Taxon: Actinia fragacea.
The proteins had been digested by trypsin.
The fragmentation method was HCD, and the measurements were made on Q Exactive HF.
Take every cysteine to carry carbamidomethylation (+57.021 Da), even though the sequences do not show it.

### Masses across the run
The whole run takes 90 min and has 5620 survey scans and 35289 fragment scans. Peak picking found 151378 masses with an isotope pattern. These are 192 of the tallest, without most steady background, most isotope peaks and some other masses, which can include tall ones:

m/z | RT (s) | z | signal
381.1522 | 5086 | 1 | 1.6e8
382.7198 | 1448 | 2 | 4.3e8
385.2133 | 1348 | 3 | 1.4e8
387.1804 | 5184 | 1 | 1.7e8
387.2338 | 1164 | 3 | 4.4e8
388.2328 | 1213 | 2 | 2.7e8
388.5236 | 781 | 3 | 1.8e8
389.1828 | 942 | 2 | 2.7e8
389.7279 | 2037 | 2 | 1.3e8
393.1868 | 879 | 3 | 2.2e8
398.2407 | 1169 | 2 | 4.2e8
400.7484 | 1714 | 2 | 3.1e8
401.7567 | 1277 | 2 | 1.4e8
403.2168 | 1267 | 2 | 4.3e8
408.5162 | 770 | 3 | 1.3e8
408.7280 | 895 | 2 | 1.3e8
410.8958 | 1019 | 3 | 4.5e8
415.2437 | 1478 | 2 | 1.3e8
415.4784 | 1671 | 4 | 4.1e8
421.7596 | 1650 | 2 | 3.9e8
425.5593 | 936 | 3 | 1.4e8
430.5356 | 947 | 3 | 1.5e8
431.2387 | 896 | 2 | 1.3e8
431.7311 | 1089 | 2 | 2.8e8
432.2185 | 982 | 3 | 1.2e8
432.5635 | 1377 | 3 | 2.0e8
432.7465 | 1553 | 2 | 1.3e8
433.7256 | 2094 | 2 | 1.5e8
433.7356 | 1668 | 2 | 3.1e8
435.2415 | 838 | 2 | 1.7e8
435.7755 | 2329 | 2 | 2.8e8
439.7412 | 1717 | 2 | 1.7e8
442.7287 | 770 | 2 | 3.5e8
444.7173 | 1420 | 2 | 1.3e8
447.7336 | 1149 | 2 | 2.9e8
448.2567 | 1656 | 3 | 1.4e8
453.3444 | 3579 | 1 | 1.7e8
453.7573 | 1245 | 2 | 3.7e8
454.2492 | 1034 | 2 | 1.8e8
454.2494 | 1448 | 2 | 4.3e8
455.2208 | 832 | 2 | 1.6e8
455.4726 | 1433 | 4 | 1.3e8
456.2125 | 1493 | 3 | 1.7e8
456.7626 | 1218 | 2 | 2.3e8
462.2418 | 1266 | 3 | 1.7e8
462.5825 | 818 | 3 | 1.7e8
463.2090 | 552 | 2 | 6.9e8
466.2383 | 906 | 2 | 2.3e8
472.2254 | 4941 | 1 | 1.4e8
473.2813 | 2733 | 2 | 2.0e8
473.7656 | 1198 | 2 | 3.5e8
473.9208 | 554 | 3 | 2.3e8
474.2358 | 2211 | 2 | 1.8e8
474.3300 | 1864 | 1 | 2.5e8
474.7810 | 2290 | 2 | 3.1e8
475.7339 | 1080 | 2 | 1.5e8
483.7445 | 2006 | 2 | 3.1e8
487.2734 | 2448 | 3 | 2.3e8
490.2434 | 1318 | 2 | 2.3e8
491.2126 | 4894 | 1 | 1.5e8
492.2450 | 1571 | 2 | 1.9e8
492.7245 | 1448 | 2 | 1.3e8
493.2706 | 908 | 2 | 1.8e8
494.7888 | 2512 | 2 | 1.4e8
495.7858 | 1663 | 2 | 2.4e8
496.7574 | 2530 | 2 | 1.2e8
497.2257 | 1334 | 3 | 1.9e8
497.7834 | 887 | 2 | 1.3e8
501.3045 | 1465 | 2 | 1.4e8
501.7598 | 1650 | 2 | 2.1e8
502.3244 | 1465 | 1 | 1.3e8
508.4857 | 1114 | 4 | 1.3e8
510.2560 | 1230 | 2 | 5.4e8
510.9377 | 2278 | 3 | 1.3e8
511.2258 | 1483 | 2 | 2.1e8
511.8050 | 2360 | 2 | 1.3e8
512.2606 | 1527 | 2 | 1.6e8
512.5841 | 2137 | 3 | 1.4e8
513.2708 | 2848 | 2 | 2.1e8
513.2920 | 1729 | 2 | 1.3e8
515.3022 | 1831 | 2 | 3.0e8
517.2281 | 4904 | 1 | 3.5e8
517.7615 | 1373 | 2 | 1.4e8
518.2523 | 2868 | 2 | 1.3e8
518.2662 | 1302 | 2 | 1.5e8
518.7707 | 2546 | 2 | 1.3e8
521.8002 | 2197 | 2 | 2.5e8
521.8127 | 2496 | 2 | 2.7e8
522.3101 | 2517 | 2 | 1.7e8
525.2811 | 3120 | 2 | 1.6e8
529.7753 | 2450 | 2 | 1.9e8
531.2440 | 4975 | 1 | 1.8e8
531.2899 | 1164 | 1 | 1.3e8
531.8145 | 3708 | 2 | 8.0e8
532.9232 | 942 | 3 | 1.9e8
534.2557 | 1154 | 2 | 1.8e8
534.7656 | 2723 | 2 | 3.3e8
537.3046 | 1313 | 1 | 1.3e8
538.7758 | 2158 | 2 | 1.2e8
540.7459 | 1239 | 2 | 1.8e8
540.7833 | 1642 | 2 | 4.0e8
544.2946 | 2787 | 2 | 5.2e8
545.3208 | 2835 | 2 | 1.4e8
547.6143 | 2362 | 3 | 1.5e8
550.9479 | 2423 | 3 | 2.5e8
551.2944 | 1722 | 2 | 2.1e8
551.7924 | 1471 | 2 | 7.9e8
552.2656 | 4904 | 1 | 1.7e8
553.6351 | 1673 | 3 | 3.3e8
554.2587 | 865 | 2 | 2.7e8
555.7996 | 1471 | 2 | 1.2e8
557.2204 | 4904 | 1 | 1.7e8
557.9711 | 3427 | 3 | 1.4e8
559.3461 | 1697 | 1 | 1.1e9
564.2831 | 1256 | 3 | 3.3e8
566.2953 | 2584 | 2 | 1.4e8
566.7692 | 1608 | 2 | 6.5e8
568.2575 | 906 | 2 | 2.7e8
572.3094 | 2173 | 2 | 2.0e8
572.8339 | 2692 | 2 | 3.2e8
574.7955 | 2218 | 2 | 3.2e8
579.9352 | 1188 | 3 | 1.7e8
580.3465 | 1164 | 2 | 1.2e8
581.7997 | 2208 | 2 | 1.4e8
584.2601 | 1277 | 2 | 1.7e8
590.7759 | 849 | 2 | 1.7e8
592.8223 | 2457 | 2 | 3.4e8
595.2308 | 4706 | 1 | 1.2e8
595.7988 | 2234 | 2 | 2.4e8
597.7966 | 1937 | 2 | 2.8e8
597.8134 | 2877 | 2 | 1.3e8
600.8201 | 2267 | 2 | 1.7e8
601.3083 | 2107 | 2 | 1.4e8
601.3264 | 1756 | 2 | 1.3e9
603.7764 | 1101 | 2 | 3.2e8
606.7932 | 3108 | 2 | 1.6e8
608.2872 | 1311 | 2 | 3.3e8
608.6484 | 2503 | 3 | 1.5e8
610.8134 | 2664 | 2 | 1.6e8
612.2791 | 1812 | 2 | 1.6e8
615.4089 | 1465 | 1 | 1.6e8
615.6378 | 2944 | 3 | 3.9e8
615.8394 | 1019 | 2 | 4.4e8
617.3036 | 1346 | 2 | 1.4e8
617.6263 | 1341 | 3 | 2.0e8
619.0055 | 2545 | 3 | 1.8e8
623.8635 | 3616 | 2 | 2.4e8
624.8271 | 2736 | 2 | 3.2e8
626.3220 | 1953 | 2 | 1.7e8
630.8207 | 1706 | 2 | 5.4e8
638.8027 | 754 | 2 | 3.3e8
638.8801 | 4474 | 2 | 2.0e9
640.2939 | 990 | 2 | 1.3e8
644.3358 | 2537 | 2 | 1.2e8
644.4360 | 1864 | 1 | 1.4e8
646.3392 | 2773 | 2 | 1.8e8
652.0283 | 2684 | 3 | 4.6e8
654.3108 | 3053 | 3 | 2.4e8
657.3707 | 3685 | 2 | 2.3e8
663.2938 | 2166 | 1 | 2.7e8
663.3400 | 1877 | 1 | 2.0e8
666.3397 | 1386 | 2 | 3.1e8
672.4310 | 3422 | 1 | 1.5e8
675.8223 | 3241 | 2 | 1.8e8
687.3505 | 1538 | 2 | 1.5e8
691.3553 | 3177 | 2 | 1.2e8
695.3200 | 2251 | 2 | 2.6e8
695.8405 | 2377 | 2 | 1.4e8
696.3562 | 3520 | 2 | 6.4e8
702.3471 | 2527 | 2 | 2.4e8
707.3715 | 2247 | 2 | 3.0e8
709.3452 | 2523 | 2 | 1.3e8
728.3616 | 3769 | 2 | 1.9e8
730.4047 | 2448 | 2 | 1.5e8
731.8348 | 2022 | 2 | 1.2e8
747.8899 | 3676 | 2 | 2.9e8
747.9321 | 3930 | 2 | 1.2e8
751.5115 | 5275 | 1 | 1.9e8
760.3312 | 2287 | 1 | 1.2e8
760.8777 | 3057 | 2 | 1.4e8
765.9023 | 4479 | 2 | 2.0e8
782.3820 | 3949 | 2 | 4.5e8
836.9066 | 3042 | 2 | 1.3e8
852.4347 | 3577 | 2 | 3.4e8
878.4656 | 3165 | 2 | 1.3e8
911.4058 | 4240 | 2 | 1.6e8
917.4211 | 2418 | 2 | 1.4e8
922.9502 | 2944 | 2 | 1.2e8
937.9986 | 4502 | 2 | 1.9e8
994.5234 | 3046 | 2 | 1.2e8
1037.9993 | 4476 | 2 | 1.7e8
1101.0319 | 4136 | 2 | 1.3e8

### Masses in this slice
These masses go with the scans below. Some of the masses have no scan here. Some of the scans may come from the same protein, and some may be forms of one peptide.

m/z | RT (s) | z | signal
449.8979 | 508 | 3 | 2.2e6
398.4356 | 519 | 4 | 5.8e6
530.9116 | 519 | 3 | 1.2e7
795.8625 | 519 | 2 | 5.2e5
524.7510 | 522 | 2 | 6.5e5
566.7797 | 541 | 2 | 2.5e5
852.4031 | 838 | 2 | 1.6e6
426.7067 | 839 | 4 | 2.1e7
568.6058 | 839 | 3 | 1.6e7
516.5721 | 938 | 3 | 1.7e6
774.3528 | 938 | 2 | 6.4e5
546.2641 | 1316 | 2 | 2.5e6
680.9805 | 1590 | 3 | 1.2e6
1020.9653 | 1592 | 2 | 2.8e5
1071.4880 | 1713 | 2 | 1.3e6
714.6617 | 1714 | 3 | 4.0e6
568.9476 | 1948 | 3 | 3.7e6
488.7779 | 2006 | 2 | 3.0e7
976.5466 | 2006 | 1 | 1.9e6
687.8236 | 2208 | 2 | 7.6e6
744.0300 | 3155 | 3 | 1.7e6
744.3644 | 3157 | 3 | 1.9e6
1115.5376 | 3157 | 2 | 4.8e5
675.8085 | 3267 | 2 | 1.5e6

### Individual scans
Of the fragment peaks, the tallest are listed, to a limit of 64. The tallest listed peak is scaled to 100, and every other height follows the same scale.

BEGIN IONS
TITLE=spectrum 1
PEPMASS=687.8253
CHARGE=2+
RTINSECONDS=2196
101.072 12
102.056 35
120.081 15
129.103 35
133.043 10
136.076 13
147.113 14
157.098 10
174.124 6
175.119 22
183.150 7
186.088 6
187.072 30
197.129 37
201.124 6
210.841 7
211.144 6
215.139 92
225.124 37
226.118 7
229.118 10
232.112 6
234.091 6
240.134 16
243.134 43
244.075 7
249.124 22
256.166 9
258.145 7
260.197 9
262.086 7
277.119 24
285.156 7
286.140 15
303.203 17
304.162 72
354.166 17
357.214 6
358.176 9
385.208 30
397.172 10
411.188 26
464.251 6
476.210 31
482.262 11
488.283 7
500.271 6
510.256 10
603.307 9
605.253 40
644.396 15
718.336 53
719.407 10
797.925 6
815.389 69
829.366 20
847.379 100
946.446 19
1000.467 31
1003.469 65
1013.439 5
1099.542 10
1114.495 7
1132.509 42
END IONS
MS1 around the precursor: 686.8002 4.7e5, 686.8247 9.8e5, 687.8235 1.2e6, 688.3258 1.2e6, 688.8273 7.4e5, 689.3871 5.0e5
What each peak is:
175.12 y1
304.16 y2
476.21 y4
605.25 y5
718.34 y6
847.38 y7
946.45 y8
1003.47 y9
1132.51 y10
243.13 b2
829.37 y7-H2O
1114.50 y10-H2O
225.12 b2-H2O
354.17 b3-H2O
411.19 b4-H2O
510.26 b5-H2O
102.06 a1
215.14 a2
129.10 GV-CO internal
157.10 GV internal
187.07 EG internal
201.12 VE-CO internal
229.12 VE internal
286.14 EGV internal
Proposed sequence: ELEGVELEGDER, very strong, 99%
Source protein: Tropomyosin-2-like (LOC116295717, A0A6P8I3W1, Actinia tenebrosa)

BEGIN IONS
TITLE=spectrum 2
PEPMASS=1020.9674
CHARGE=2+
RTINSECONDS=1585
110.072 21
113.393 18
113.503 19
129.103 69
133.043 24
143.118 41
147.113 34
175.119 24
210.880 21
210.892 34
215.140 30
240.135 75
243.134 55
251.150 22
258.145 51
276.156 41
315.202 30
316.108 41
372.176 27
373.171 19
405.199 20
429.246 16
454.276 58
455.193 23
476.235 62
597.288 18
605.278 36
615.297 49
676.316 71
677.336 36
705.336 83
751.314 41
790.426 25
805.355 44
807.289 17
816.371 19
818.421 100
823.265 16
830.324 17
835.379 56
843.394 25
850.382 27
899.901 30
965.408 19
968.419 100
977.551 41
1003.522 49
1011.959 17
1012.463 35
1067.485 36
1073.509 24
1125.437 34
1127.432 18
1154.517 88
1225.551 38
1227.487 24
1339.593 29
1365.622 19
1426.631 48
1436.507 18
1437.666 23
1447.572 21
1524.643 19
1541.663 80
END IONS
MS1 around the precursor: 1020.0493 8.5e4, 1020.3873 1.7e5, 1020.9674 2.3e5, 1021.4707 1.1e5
What each peak is:
147.11 y1
276.16 y2
405.20 y3
476.24 y4
605.28 y5
676.32 y6
805.36 y7
968.42 y8
1067.49 y9
1154.52 y10
1225.55 y11
1339.59 y12
1426.63 y13
1541.66 y14
835.38 y15²⁺
899.90 y16²⁺
243.13 b2
372.18 b3
615.30 b5
816.37 b7
1073.51 b10
1365.62 b12
129.10 y1-H2O
258.15 y2-H2O
1524.64 y14-NH3
597.29 b5-H2O
215.14 a2
1011.96 parent-H2O²⁺
1012.46 parent-NH3²⁺
373.17 EKD internal
Proposed sequence: LEEKDSNASVYEAEAEEK, very strong, 99%
Source protein: Tropomyosin-2-like (LOC116295717, A0A6P8I3W1, Actinia tenebrosa)

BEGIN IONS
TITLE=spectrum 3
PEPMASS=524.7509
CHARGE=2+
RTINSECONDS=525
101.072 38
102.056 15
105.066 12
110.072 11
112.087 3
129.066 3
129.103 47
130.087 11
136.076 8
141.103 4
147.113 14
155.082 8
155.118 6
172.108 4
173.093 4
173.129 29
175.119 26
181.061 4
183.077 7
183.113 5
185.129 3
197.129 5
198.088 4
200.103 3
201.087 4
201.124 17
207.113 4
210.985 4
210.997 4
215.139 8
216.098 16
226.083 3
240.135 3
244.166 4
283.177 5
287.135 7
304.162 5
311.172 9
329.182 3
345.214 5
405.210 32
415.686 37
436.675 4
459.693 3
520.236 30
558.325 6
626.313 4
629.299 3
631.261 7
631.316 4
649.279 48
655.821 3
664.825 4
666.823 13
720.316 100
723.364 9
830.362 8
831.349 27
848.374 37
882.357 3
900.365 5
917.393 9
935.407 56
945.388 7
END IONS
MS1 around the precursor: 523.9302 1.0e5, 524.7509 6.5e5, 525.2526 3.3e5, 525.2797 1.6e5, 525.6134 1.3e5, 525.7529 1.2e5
What each peak is:
175.12 y1
304.16 y2
405.21 y3
520.24 y4
649.28 y5
720.32 y6
848.37 y7
935.41 y8
201.12 b2
329.18 b3
287.14 y2-NH3
830.36 y7-H2O
831.35 y7-NH3
415.69 y7-H2O²⁺
917.39 y8-H2O
459.69 y8-NH3²⁺
183.11 b2-H2O
311.17 b3-H2O
173.13 a2
172.11 QA-CO internal
173.09 AE-CO internal
183.08 AE-H2O internal
198.09 SQ-H2O internal
200.10 QA internal
201.09 AE internal
216.10 SQ internal
101.07 Q immonium
102.06 E immonium
112.09 R-NH3 immonium
Proposed sequence: LSQAEDTER, very strong, 99%
Source protein: Tropomyosin-2-like (LOC116295717, A0A6P8I3W1, Actinia tenebrosa)

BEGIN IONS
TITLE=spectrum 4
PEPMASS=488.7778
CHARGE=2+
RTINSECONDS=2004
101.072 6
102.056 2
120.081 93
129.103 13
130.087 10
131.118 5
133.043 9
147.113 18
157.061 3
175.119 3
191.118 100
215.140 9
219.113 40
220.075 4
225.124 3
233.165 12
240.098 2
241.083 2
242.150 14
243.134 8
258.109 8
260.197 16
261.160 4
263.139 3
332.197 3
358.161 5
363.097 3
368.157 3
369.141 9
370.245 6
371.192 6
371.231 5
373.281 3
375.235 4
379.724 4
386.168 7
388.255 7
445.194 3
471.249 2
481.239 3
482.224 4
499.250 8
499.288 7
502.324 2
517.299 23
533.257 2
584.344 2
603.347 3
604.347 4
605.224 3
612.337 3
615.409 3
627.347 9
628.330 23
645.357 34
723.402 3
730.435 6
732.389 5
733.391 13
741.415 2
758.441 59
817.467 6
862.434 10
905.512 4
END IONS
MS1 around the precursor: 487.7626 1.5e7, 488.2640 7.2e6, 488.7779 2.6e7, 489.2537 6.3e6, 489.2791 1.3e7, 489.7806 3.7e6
What each peak is:
147.11 y1
260.20 y2
388.26 y3
517.30 y4
645.36 y5
758.44 y6
379.72 y6²⁺
905.51 y7
219.11 b2
332.20 b3
129.10 y1-H2O
130.09 y1-NH3
370.25 y3-H2O
371.23 y3-NH3
499.29 y4-H2O
627.35 y5-H2O
628.33 y5-NH3
741.42 y6-NH3
191.12 a2
233.17 FL-CO internal
240.10 QE-H2O internal
242.15 LQ internal
258.11 QE internal
261.16 FL internal
368.16 QEQ-H2O internal
371.19 LQE internal
386.17 QEQ internal
499.25 LQEQ internal
101.07 Q immonium
102.06 E immonium
120.08 F immonium
Proposed sequence: AFLQEQLK, very strong, 99%
Source protein: Tropomyosin-2-like (LOC116295717, A0A6P8I3W1, Actinia tenebrosa)

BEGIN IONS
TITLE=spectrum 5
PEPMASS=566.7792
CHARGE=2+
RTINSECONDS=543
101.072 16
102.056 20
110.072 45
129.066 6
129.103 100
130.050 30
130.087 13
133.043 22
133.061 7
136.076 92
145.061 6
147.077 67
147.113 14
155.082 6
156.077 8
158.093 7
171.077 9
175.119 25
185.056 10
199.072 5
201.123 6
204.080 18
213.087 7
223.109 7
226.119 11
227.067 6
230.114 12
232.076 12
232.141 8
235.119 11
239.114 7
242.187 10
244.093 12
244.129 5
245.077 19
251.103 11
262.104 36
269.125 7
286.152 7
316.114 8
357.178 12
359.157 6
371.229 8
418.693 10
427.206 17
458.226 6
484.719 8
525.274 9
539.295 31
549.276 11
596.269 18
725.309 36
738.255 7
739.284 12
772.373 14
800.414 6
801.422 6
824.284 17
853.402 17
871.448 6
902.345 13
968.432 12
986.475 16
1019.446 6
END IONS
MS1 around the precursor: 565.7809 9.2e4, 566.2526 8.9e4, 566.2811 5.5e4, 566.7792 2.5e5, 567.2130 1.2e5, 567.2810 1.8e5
What each peak is:
147.08 y1
262.10 y2
1019.45 y9
242.19 b2
371.23 b3
800.41 b7
871.45 b8
986.48 b9
129.07 y1-H2O
130.05 y1-NH3
244.09 y2-H2O
245.08 y2-NH3
316.11 y3-NH3
359.16 TQE internal
101.07 Q immonium
102.06 E immonium
Proposed sequence: LKEATQEADQ, very strong, 99%
Source protein: Tropomyosin-2-like (LOC116295717, A0A6P8I3W1, Actinia tenebrosa)

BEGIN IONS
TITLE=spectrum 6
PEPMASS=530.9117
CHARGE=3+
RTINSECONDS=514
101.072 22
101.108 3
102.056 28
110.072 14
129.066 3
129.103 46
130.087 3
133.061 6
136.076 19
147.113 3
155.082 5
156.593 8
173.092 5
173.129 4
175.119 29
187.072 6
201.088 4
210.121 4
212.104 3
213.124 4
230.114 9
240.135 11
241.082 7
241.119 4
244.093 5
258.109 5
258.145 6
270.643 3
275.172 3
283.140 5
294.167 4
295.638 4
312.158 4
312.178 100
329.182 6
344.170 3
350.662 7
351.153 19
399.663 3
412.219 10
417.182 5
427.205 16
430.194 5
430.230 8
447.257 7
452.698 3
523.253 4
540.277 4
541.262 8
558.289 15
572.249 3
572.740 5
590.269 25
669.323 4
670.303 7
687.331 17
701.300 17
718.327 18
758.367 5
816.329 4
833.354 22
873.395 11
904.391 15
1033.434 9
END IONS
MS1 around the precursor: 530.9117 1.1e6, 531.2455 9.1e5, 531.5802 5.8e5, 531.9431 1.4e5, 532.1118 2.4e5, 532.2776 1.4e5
What each peak is:
175.12 y1
312.18 y2
156.59 y2²⁺
427.21 y3
590.27 y4
295.64 y4²⁺
718.33 y5
833.35 y6
417.18 y6²⁺
904.39 y7
452.70 y7²⁺
1033.43 y8
258.15 b2
329.18 b3
430.23 b4
558.29 b5
687.33 b6
344.17 b6²⁺
758.37 b7
873.40 b8
294.17 y2-H2O
701.30 y5-NH3
350.66 y5-H2O²⁺
351.15 y5-NH3²⁺
816.33 y6-NH3
572.74 y9-NH3²⁺
240.14 b2-H2O
241.12 b2-NH3
312.16 b3-NH3
412.22 b4-H2O
540.28 b5-H2O
541.26 b5-NH3
270.64 b5-H2O²⁺
669.32 b6-H2O
670.30 b6-NH3
101.11 a1
155.08 AT-H2O internal
173.09 AT internal
187.07 AD internal
201.09 EA internal
212.10 TQ-H2O internal
230.11 TQ internal
244.09 DQ internal
258.11 QE internal
430.19 EATQ internal
101.07 Q immonium
102.06 E immonium
110.07 H immonium
136.08 Y immonium
Proposed sequence: KEATQEADQYDHR, very strong, 99%
Source protein: Tropomyosin-2-like (LOC116295717, A0A6P8I3W1, Actinia tenebrosa)

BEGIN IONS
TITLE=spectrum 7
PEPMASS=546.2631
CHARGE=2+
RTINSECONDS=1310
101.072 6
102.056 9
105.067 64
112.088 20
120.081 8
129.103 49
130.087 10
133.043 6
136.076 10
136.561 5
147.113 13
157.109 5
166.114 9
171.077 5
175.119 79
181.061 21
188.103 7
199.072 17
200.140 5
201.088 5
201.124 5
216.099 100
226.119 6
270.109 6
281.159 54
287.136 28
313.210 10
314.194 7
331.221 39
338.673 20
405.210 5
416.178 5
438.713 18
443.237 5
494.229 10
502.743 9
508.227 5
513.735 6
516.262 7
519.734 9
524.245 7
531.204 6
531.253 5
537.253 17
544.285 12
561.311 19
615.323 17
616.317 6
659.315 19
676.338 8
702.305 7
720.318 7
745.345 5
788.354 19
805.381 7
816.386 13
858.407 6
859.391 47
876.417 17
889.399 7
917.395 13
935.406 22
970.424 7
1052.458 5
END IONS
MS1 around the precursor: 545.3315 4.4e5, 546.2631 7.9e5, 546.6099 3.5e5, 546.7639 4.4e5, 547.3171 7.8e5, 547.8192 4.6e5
What each peak is:
175.12 y1
331.22 y2
561.31 y4
281.16 y4²⁺
676.34 y5
338.67 y5²⁺
805.38 y6
876.42 y7
438.71 y7²⁺
502.74 y8²⁺
216.10 b2
287.14 b3
416.18 b4
531.20 b5
917.40 b8
157.11 y1-H2O
313.21 y2-H2O
314.19 y2-NH3
443.24 y3-NH3
544.29 y4-NH3
659.32 y5-NH3
788.35 y6-NH3
858.41 y7-H2O
859.39 y7-NH3
494.23 y8-NH3²⁺
199.07 b2-NH3
270.11 b3-NH3
188.10 a2
889.40 a8
537.25 parent-H2O²⁺
201.09 AE internal
101.07 Q immonium
102.06 E immonium
112.09 R-NH3 immonium
Proposed sequence: SQAEDTERR, strong, 90%
Source protein: Tropomyosin-2-like (LOC116295717, A0A6P8I3W1, Actinia tenebrosa)

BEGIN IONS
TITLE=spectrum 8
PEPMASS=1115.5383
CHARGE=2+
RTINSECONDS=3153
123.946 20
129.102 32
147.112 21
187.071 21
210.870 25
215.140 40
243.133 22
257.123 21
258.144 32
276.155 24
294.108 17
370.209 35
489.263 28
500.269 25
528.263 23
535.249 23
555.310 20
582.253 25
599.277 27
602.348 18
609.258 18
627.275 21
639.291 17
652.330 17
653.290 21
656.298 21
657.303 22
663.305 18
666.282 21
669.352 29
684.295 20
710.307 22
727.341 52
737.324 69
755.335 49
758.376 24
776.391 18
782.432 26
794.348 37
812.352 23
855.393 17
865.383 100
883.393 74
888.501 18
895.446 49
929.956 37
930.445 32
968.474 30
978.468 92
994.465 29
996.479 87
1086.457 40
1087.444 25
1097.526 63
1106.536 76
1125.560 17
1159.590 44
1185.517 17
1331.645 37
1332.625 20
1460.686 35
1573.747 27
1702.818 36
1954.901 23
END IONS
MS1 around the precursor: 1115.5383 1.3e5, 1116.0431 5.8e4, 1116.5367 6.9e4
Relative to scan 1, the neutral mass is about 855.43 Da heavier. The peaks in common include that scan's b2. Moved by the same mass: scan 1's y2 to 1159.59 (y9 here), y4 to 1331.65 (y11 here), y5 to 1460.69 (y12 here), y6 to 1573.75 (y13 here), y7 to 1702.82 (y14 here).
What each peak is:
147.11 y1
276.16 y2
1159.59 y9
1331.65 y11
1460.69 y12
1573.75 y13
1702.82 y14
929.96 y16²⁺
994.47 y17²⁺
243.13 b2
528.26 b5
657.30 b6
1954.90 b17
129.10 y1-H2O
258.14 y2-H2O
500.27 y4-H2O
639.29 b6-H2O
215.14 a2
1106.54 parent-H2O²⁺
Proposed sequence: ELEGVELEGDERLNELEEK, very strong, 99%
Source protein: Tropomyosin-2-like (LOC116295717, A0A6P8I3W1, Actinia tenebrosa)

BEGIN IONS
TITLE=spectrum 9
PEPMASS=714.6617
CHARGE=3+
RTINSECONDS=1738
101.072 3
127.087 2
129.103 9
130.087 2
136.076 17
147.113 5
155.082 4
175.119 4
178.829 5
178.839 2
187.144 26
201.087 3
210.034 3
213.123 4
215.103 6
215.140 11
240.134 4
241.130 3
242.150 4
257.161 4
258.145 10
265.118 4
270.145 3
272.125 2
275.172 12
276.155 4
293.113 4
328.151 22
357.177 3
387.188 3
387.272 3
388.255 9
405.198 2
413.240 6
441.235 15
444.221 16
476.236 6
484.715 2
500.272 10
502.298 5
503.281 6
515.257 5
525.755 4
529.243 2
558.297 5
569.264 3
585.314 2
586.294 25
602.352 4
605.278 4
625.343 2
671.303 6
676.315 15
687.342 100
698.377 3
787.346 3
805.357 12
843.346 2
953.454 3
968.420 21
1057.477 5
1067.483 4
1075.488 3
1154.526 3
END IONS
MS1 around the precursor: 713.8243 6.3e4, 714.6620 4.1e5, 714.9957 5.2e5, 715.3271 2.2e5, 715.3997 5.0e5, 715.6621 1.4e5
Against scan 2, this peptide measures about 101.04 Da heavier. Shared peaks include scan 2's y3, y4, y5, y6, y7, y8, y9 and y10.
What each peak is:
147.11 y1
276.16 y2
405.20 y3
476.24 y4
605.28 y5
676.32 y6
805.36 y7
968.42 y8
484.72 y8²⁺
1067.48 y9
1154.53 y10
215.14 b2
1075.49 b10
129.10 y1-H2O
130.09 y1-NH3
258.15 y2-H2O
387.19 y3-H2O
787.35 y7-H2O
1057.48 b10-H2O
529.24 b10-H2O²⁺
187.14 a2
272.13 AEA internal
500.27 LEEK internal
136.08 Y immonium
Proposed sequence: TLEEKDSNASVYEAEAEEK, very strong, 99%
Source protein: Tropomyosin-2-like (LOC116295717, A0A6P8I3W1, Actinia tenebrosa)

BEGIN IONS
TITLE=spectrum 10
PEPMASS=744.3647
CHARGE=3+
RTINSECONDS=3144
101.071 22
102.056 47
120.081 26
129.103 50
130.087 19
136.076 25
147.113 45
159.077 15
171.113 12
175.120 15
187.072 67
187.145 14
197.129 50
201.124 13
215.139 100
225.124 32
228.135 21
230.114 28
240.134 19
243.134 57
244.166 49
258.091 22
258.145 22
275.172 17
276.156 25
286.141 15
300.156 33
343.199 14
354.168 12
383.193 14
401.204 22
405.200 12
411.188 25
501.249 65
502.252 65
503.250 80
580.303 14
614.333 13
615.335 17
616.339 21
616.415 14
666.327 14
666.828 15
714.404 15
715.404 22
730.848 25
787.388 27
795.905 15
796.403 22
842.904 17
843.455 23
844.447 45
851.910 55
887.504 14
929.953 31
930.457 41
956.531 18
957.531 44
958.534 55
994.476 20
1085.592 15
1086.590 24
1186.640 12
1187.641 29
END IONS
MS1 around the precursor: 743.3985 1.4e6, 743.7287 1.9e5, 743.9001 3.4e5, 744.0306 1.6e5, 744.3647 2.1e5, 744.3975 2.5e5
What each peak is:
147.11 y1
276.16 y2
405.20 y3
580.30 y9²⁺
666.33 y11²⁺
730.85 y12²⁺
787.39 y13²⁺
851.91 y14²⁺
929.95 y16²⁺
994.48 y17²⁺
243.13 b2
129.10 y1-H2O
130.09 y1-NH3
258.15 y2-H2O
842.90 y14-H2O²⁺
225.12 b2-H2O
354.17 b3-H2O
411.19 b4-H2O
102.06 a1
215.14 a2
286.14 EGV internal
300.16 LEG internal
666.83 y11²⁺ iso1
930.46 y16²⁺ iso1
Proposed sequence: ELEGVELEGDERLNELEEK via the M+1 peak, very strong, 99%
Source protein: Tropomyosin-2-like (LOC116295717, A0A6P8I3W1, Actinia tenebrosa)

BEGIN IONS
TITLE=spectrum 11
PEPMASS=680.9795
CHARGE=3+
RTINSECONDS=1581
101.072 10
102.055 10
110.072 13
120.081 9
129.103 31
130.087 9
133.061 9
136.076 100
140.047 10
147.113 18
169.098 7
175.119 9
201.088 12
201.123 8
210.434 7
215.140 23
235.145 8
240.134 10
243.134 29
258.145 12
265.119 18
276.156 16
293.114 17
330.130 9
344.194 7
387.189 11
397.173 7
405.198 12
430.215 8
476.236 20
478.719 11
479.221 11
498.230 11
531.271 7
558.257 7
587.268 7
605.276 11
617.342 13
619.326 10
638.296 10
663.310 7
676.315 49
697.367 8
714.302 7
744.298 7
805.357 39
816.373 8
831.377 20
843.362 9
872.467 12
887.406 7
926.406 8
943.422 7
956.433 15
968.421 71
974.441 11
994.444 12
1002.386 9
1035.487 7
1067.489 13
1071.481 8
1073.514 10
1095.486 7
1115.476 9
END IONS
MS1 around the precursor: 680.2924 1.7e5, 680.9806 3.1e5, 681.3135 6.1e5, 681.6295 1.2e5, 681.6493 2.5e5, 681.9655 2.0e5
The same neutral mass as scan 2, at another charge and at about the same time. Shared peaks include that scan's y2, y3, y4, y5, y6, y7, y8 and y9.
What each peak is:
147.11 y1
276.16 y2
405.20 y3
476.24 y4
605.28 y5
676.32 y6
805.36 y7
968.42 y8
1067.49 y9
243.13 b2
816.37 b7
887.41 b8
974.44 b9
1073.51 b10
129.10 y1-H2O
130.09 y1-NH3
258.15 y2-H2O
387.19 y3-H2O
587.27 y5-H2O
956.43 b9-H2O
478.72 b9-H2O²⁺
215.14 a2
201.09 EA internal
265.12 YE-CO internal
293.11 YE internal
330.13 EAE internal
102.06 E immonium
136.08 Y immonium
479.22 b9-H2O²⁺ iso1
Proposed sequence: LEEKDSNASVYEAEAEEK, very strong, 99%
Source protein: Tropomyosin-2-like (LOC116295717, A0A6P8I3W1, Actinia tenebrosa)

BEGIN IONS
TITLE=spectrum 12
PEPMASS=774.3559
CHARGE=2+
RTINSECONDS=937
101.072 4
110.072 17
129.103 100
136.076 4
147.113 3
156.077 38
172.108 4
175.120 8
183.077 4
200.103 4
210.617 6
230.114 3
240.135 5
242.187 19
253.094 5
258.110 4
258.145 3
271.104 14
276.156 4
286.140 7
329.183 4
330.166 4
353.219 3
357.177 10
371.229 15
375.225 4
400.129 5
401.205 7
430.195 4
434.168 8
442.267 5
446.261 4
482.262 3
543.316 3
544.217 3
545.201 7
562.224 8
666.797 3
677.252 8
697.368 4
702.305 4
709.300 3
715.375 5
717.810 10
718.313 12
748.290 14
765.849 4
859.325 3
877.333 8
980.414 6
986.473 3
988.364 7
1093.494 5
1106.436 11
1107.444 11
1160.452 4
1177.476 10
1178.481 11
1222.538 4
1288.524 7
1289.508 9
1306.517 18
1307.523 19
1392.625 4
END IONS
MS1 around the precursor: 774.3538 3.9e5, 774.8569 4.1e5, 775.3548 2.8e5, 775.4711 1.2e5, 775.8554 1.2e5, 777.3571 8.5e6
Against scan 5, the neutral mass is about 415.15 Da heavier. Recurring here: scan 5's b2, b3 and b9. Moved by the same mass: scan 5's y1 to 562.22 (y4 here), y2 to 677.25 (y5 here).
What each peak is:
156.08 y1
271.10 y2
434.17 y3
562.22 y4
677.25 y5
748.29 y6
877.33 y7
1106.44 y9
1177.48 y10
1306.52 y11
717.81 y12²⁺
242.19 b2
371.23 b3
442.27 b4
543.32 b5
986.47 b9
1392.63 b12
253.09 y2-H2O
544.22 y4-H2O
545.20 y4-NH3
859.33 y7-H2O
988.36 y8-NH3
1160.45 y10-NH3
709.30 y12-NH3²⁺
353.22 b3-H2O
765.85 parent-NH3²⁺
230.11 TQ internal
240.14 KE-H2O internal
258.11 QE internal
258.15 KE internal
329.18 KEA internal
430.20 EATQ internal
101.07 Q immonium
110.07 H immonium
136.08 Y immonium
718.31 y12²⁺ iso1
1107.44 y9 iso1
1178.48 y10 iso1
1307.52 y11 iso1
Proposed sequence: LKEATQEADQYDH, very strong, 99%
Source protein: Tropomyosin-2-like (LOC116295717, A0A6P8I3W1, Actinia tenebrosa)

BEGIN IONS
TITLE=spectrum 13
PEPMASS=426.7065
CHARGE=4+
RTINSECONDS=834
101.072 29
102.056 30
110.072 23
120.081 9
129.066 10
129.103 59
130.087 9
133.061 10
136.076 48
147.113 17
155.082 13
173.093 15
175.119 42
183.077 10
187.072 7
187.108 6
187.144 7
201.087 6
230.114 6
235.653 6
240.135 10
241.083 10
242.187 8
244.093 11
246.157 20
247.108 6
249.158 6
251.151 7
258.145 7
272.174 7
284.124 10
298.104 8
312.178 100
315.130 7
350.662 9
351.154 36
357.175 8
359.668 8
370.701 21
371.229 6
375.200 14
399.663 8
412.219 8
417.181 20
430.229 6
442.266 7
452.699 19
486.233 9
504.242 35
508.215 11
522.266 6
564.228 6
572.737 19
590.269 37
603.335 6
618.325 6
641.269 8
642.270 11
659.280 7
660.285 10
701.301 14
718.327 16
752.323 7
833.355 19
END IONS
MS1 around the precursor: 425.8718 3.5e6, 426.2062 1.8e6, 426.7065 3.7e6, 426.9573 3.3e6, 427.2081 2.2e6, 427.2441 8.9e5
Compared with scan 6, this peptide measures about 113.08 Da heavier. The peaks in common include that scan's y1, y2, y4, y5, y6, y6²⁺ and y7²⁺. Shifted by that mass: that scan's b2 to 371.23 (b3 here), b3 to 442.27 (b4 here).
What each peak is:
175.12 y1
312.18 y2
590.27 y4
718.33 y5
359.67 y5²⁺
833.36 y6
417.18 y6²⁺
452.70 y7²⁺
242.19 b2
371.23 b3
442.27 b4
701.30 y5-NH3
350.66 y5-H2O²⁺
351.15 y5-NH3²⁺
508.22 y8-H2O²⁺
572.74 y9-NH3²⁺
155.08 AT-H2O internal
173.09 AT internal
183.08 EA-H2O internal
187.07 AD internal
201.09 EA internal
230.11 TQ internal
240.14 KE-H2O internal
244.09 DQ internal
258.15 KE internal
315.13 ADQ internal
430.23 KEAT internal
101.07 Q immonium
102.06 E immonium
110.07 H immonium
136.08 Y immonium
Proposed sequence: LKEATQEADQYDHR, very strong, 99%
Source protein: Tropomyosin-2-like (LOC116295717, A0A6P8I3W1, Actinia tenebrosa)

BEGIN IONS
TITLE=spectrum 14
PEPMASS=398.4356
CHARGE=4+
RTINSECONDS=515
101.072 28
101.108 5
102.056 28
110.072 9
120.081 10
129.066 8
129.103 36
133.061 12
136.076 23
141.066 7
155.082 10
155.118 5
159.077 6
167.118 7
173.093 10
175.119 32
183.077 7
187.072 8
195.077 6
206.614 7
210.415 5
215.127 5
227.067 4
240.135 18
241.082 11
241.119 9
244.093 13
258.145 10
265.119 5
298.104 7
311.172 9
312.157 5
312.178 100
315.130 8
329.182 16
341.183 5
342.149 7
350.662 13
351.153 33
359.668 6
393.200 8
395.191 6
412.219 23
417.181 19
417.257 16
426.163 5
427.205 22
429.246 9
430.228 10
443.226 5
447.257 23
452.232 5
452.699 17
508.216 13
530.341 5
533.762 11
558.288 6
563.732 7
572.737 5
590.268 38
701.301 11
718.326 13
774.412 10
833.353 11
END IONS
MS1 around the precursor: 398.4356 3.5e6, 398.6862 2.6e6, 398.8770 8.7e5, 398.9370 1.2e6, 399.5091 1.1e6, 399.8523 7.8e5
The same neutral mass as scan 6, in a different charge state and at about the same time. The peaks in common include scan 6's y1, y2, y3, y4, y5, y6, y6²⁺ and y7²⁺.
What each peak is:
175.12 y1
312.18 y2
427.21 y3
590.27 y4
718.33 y5
359.67 y5²⁺
833.35 y6
417.18 y6²⁺
452.70 y7²⁺
258.15 b2
329.18 b3
430.23 b4
558.29 b5
701.30 y5-NH3
350.66 y5-H2O²⁺
351.15 y5-NH3²⁺
508.22 y8-H2O²⁺
572.74 y9-NH3²⁺
240.14 b2-H2O
241.12 b2-NH3
311.17 b3-H2O
312.16 b3-NH3
412.22 b4-H2O
206.61 b4-H2O²⁺
101.11 a1
155.08 AT-H2O internal
159.08 AD-CO internal
173.09 AT internal
187.07 AD internal
244.09 DQ internal
315.13 ADQ internal
101.07 Q immonium
102.06 E immonium
110.07 H immonium
136.08 Y immonium
Proposed sequence: KEATQEADQYDHR, very strong, 99%
Source protein: Tropomyosin-2-like (LOC116295717, A0A6P8I3W1, Actinia tenebrosa)

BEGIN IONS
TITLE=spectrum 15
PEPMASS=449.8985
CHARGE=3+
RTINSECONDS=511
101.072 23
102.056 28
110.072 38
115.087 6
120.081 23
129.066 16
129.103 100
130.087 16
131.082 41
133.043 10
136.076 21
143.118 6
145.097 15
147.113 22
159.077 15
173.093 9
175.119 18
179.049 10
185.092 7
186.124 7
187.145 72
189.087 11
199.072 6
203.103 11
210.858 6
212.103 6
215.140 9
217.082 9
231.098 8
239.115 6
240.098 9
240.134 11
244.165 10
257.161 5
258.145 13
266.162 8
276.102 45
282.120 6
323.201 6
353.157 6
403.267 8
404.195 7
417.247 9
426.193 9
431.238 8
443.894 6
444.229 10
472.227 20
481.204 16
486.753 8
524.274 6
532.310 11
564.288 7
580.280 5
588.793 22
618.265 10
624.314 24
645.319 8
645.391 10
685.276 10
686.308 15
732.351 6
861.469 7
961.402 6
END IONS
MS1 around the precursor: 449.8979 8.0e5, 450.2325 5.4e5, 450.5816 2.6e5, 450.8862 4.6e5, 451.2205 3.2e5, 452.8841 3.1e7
What each peak is:
147.11 y1
403.27 y3
532.31 y4
645.39 y5
323.20 y5²⁺
861.47 y7
431.24 y7²⁺
129.10 y1-H2O
130.09 y1-NH3
257.16 y2-H2O
258.15 y2-NH3
486.75 y8-H2O²⁺
239.12 b2-H2O
240.10 b2-NH3
685.28 b6-H2O
101.07 a1
443.89 parent-H2O³⁺
102.06 E immonium
444.23 parent-H2O³⁺ iso1
Proposed sequence: QQTESELEKQK, very strong, 99%
Source protein: Tropomyosin-2-like (LOC116295717, A0A6P8I3W1, Actinia tenebrosa)

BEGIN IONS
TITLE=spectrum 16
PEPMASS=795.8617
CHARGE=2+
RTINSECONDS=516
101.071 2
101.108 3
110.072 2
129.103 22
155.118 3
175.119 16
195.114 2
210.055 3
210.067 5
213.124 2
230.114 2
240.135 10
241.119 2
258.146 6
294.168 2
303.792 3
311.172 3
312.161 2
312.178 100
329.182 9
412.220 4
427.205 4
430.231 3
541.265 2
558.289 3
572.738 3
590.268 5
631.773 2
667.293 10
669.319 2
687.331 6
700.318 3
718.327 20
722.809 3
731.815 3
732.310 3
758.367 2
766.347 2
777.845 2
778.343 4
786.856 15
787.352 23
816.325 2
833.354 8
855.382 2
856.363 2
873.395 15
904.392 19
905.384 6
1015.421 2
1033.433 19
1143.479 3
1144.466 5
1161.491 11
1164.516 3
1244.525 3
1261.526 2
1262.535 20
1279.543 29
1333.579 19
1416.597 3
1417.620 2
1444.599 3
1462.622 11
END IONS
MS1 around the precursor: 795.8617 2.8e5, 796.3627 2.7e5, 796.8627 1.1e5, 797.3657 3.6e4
The same neutral mass as scan 6, in a different charge state and at about the same time. Recurring here: scan 6's y1, y2, y3, y4, y5, y6, y7 and y8.
What each peak is:
175.12 y1
312.18 y2
427.21 y3
590.27 y4
718.33 y5
833.35 y6
904.39 y7
1033.43 y8
1161.49 y9
1262.54 y10
631.77 y10²⁺
1333.58 y11
667.29 y11²⁺
1462.62 y12
731.82 y12²⁺
258.15 b2
329.18 b3
430.23 b4
558.29 b5
687.33 b6
758.37 b7
873.40 b8
1164.52 b10
1279.54 b11
1416.60 b12
294.17 y2-H2O
700.32 y5-H2O
816.33 y6-NH3
1015.42 y8-H2O
1143.48 y9-H2O
1144.47 y9-NH3
572.74 y9-NH3²⁺
1244.53 y10-H2O
1444.60 y12-H2O
722.81 y12-H2O²⁺
240.14 b2-H2O
241.12 b2-NH3
311.17 b3-H2O
412.22 b4-H2O
541.27 b5-NH3
669.32 b6-H2O
855.38 b8-H2O
856.36 b8-NH3
1261.53 b11-H2O
101.11 a1
786.86 parent-H2O²⁺
787.35 parent-NH3²⁺
230.11 TQ internal
101.07 Q immonium
110.07 H immonium
732.31 y12²⁺ iso1
Proposed sequence: KEATQEADQYDHR, very strong, 99%
Source protein: Tropomyosin-2-like (LOC116295717, A0A6P8I3W1, Actinia tenebrosa)

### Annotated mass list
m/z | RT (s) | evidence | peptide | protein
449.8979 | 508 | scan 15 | QQTESELEKQK | Tropomyosin-2-like (A0A6P8I3W1)
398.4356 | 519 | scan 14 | KEATQEADQYDHR | Tropomyosin-2-like (A0A6P8I3W1)
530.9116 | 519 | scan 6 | KEATQEADQYDHR | Tropomyosin-2-like (A0A6P8I3W1)
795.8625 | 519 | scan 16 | KEATQEADQYDHR | Tropomyosin-2-like (A0A6P8I3W1)
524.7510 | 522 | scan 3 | LSQAEDTER | Tropomyosin-2-like (A0A6P8I3W1)
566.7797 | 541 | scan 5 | LKEATQEADQ | Tropomyosin-2-like (A0A6P8I3W1)
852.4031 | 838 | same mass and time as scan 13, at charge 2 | LKEATQEADQYDHR | Tropomyosin-2-like (A0A6P8I3W1)
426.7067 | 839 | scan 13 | LKEATQEADQYDHR | Tropomyosin-2-like (A0A6P8I3W1)
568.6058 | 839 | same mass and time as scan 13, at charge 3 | LKEATQEADQYDHR | Tropomyosin-2-like (A0A6P8I3W1)
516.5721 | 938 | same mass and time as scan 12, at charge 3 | LKEATQEADQYDH | Tropomyosin-2-like (A0A6P8I3W1)
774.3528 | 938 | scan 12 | LKEATQEADQYDH | Tropomyosin-2-like (A0A6P8I3W1)
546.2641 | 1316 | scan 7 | SQAEDTERR | Tropomyosin-2-like (A0A6P8I3W1)
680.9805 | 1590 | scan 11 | LEEKDSNASVYEAEAEEK | Tropomyosin-2-like (A0A6P8I3W1)
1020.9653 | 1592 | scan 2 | LEEKDSNASVYEAEAEEK | Tropomyosin-2-like (A0A6P8I3W1)
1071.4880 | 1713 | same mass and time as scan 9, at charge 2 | TLEEKDSNASVYEAEAEEK | Tropomyosin-2-like (A0A6P8I3W1)
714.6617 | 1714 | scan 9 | TLEEKDSNASVYEAEAEEK | Tropomyosin-2-like (A0A6P8I3W1)
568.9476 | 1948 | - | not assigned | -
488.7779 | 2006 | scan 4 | AFLQEQLK | Tropomyosin-2-like (A0A6P8I3W1)
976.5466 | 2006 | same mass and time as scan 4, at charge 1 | AFLQEQLK | Tropomyosin-2-like (A0A6P8I3W1)
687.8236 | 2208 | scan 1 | ELEGVELEGDER | Tropomyosin-2-like (A0A6P8I3W1)
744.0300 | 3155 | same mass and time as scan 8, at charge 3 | ELEGVELEGDERLNELEEK | Tropomyosin-2-like (A0A6P8I3W1)
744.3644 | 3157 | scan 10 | ELEGVELEGDERLNELEEK via the M+1 peak | Tropomyosin-2-like (A0A6P8I3W1)
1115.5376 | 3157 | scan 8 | ELEGVELEGDERLNELEEK | Tropomyosin-2-like (A0A6P8I3W1)
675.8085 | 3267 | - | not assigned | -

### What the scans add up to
- Scans 1, 2, 3, 4, 5, 6, 7, 8, 9, 10, 11, 12, 13, 14, 15 and 16: 12 peptides of Tropomyosin-2-like (LOC116295717, A0A6P8I3W1, Actinia tenebrosa). These scans cover residues 95-127, 136-146, 172-190, 192-199 and 202-211 of its 252 residues.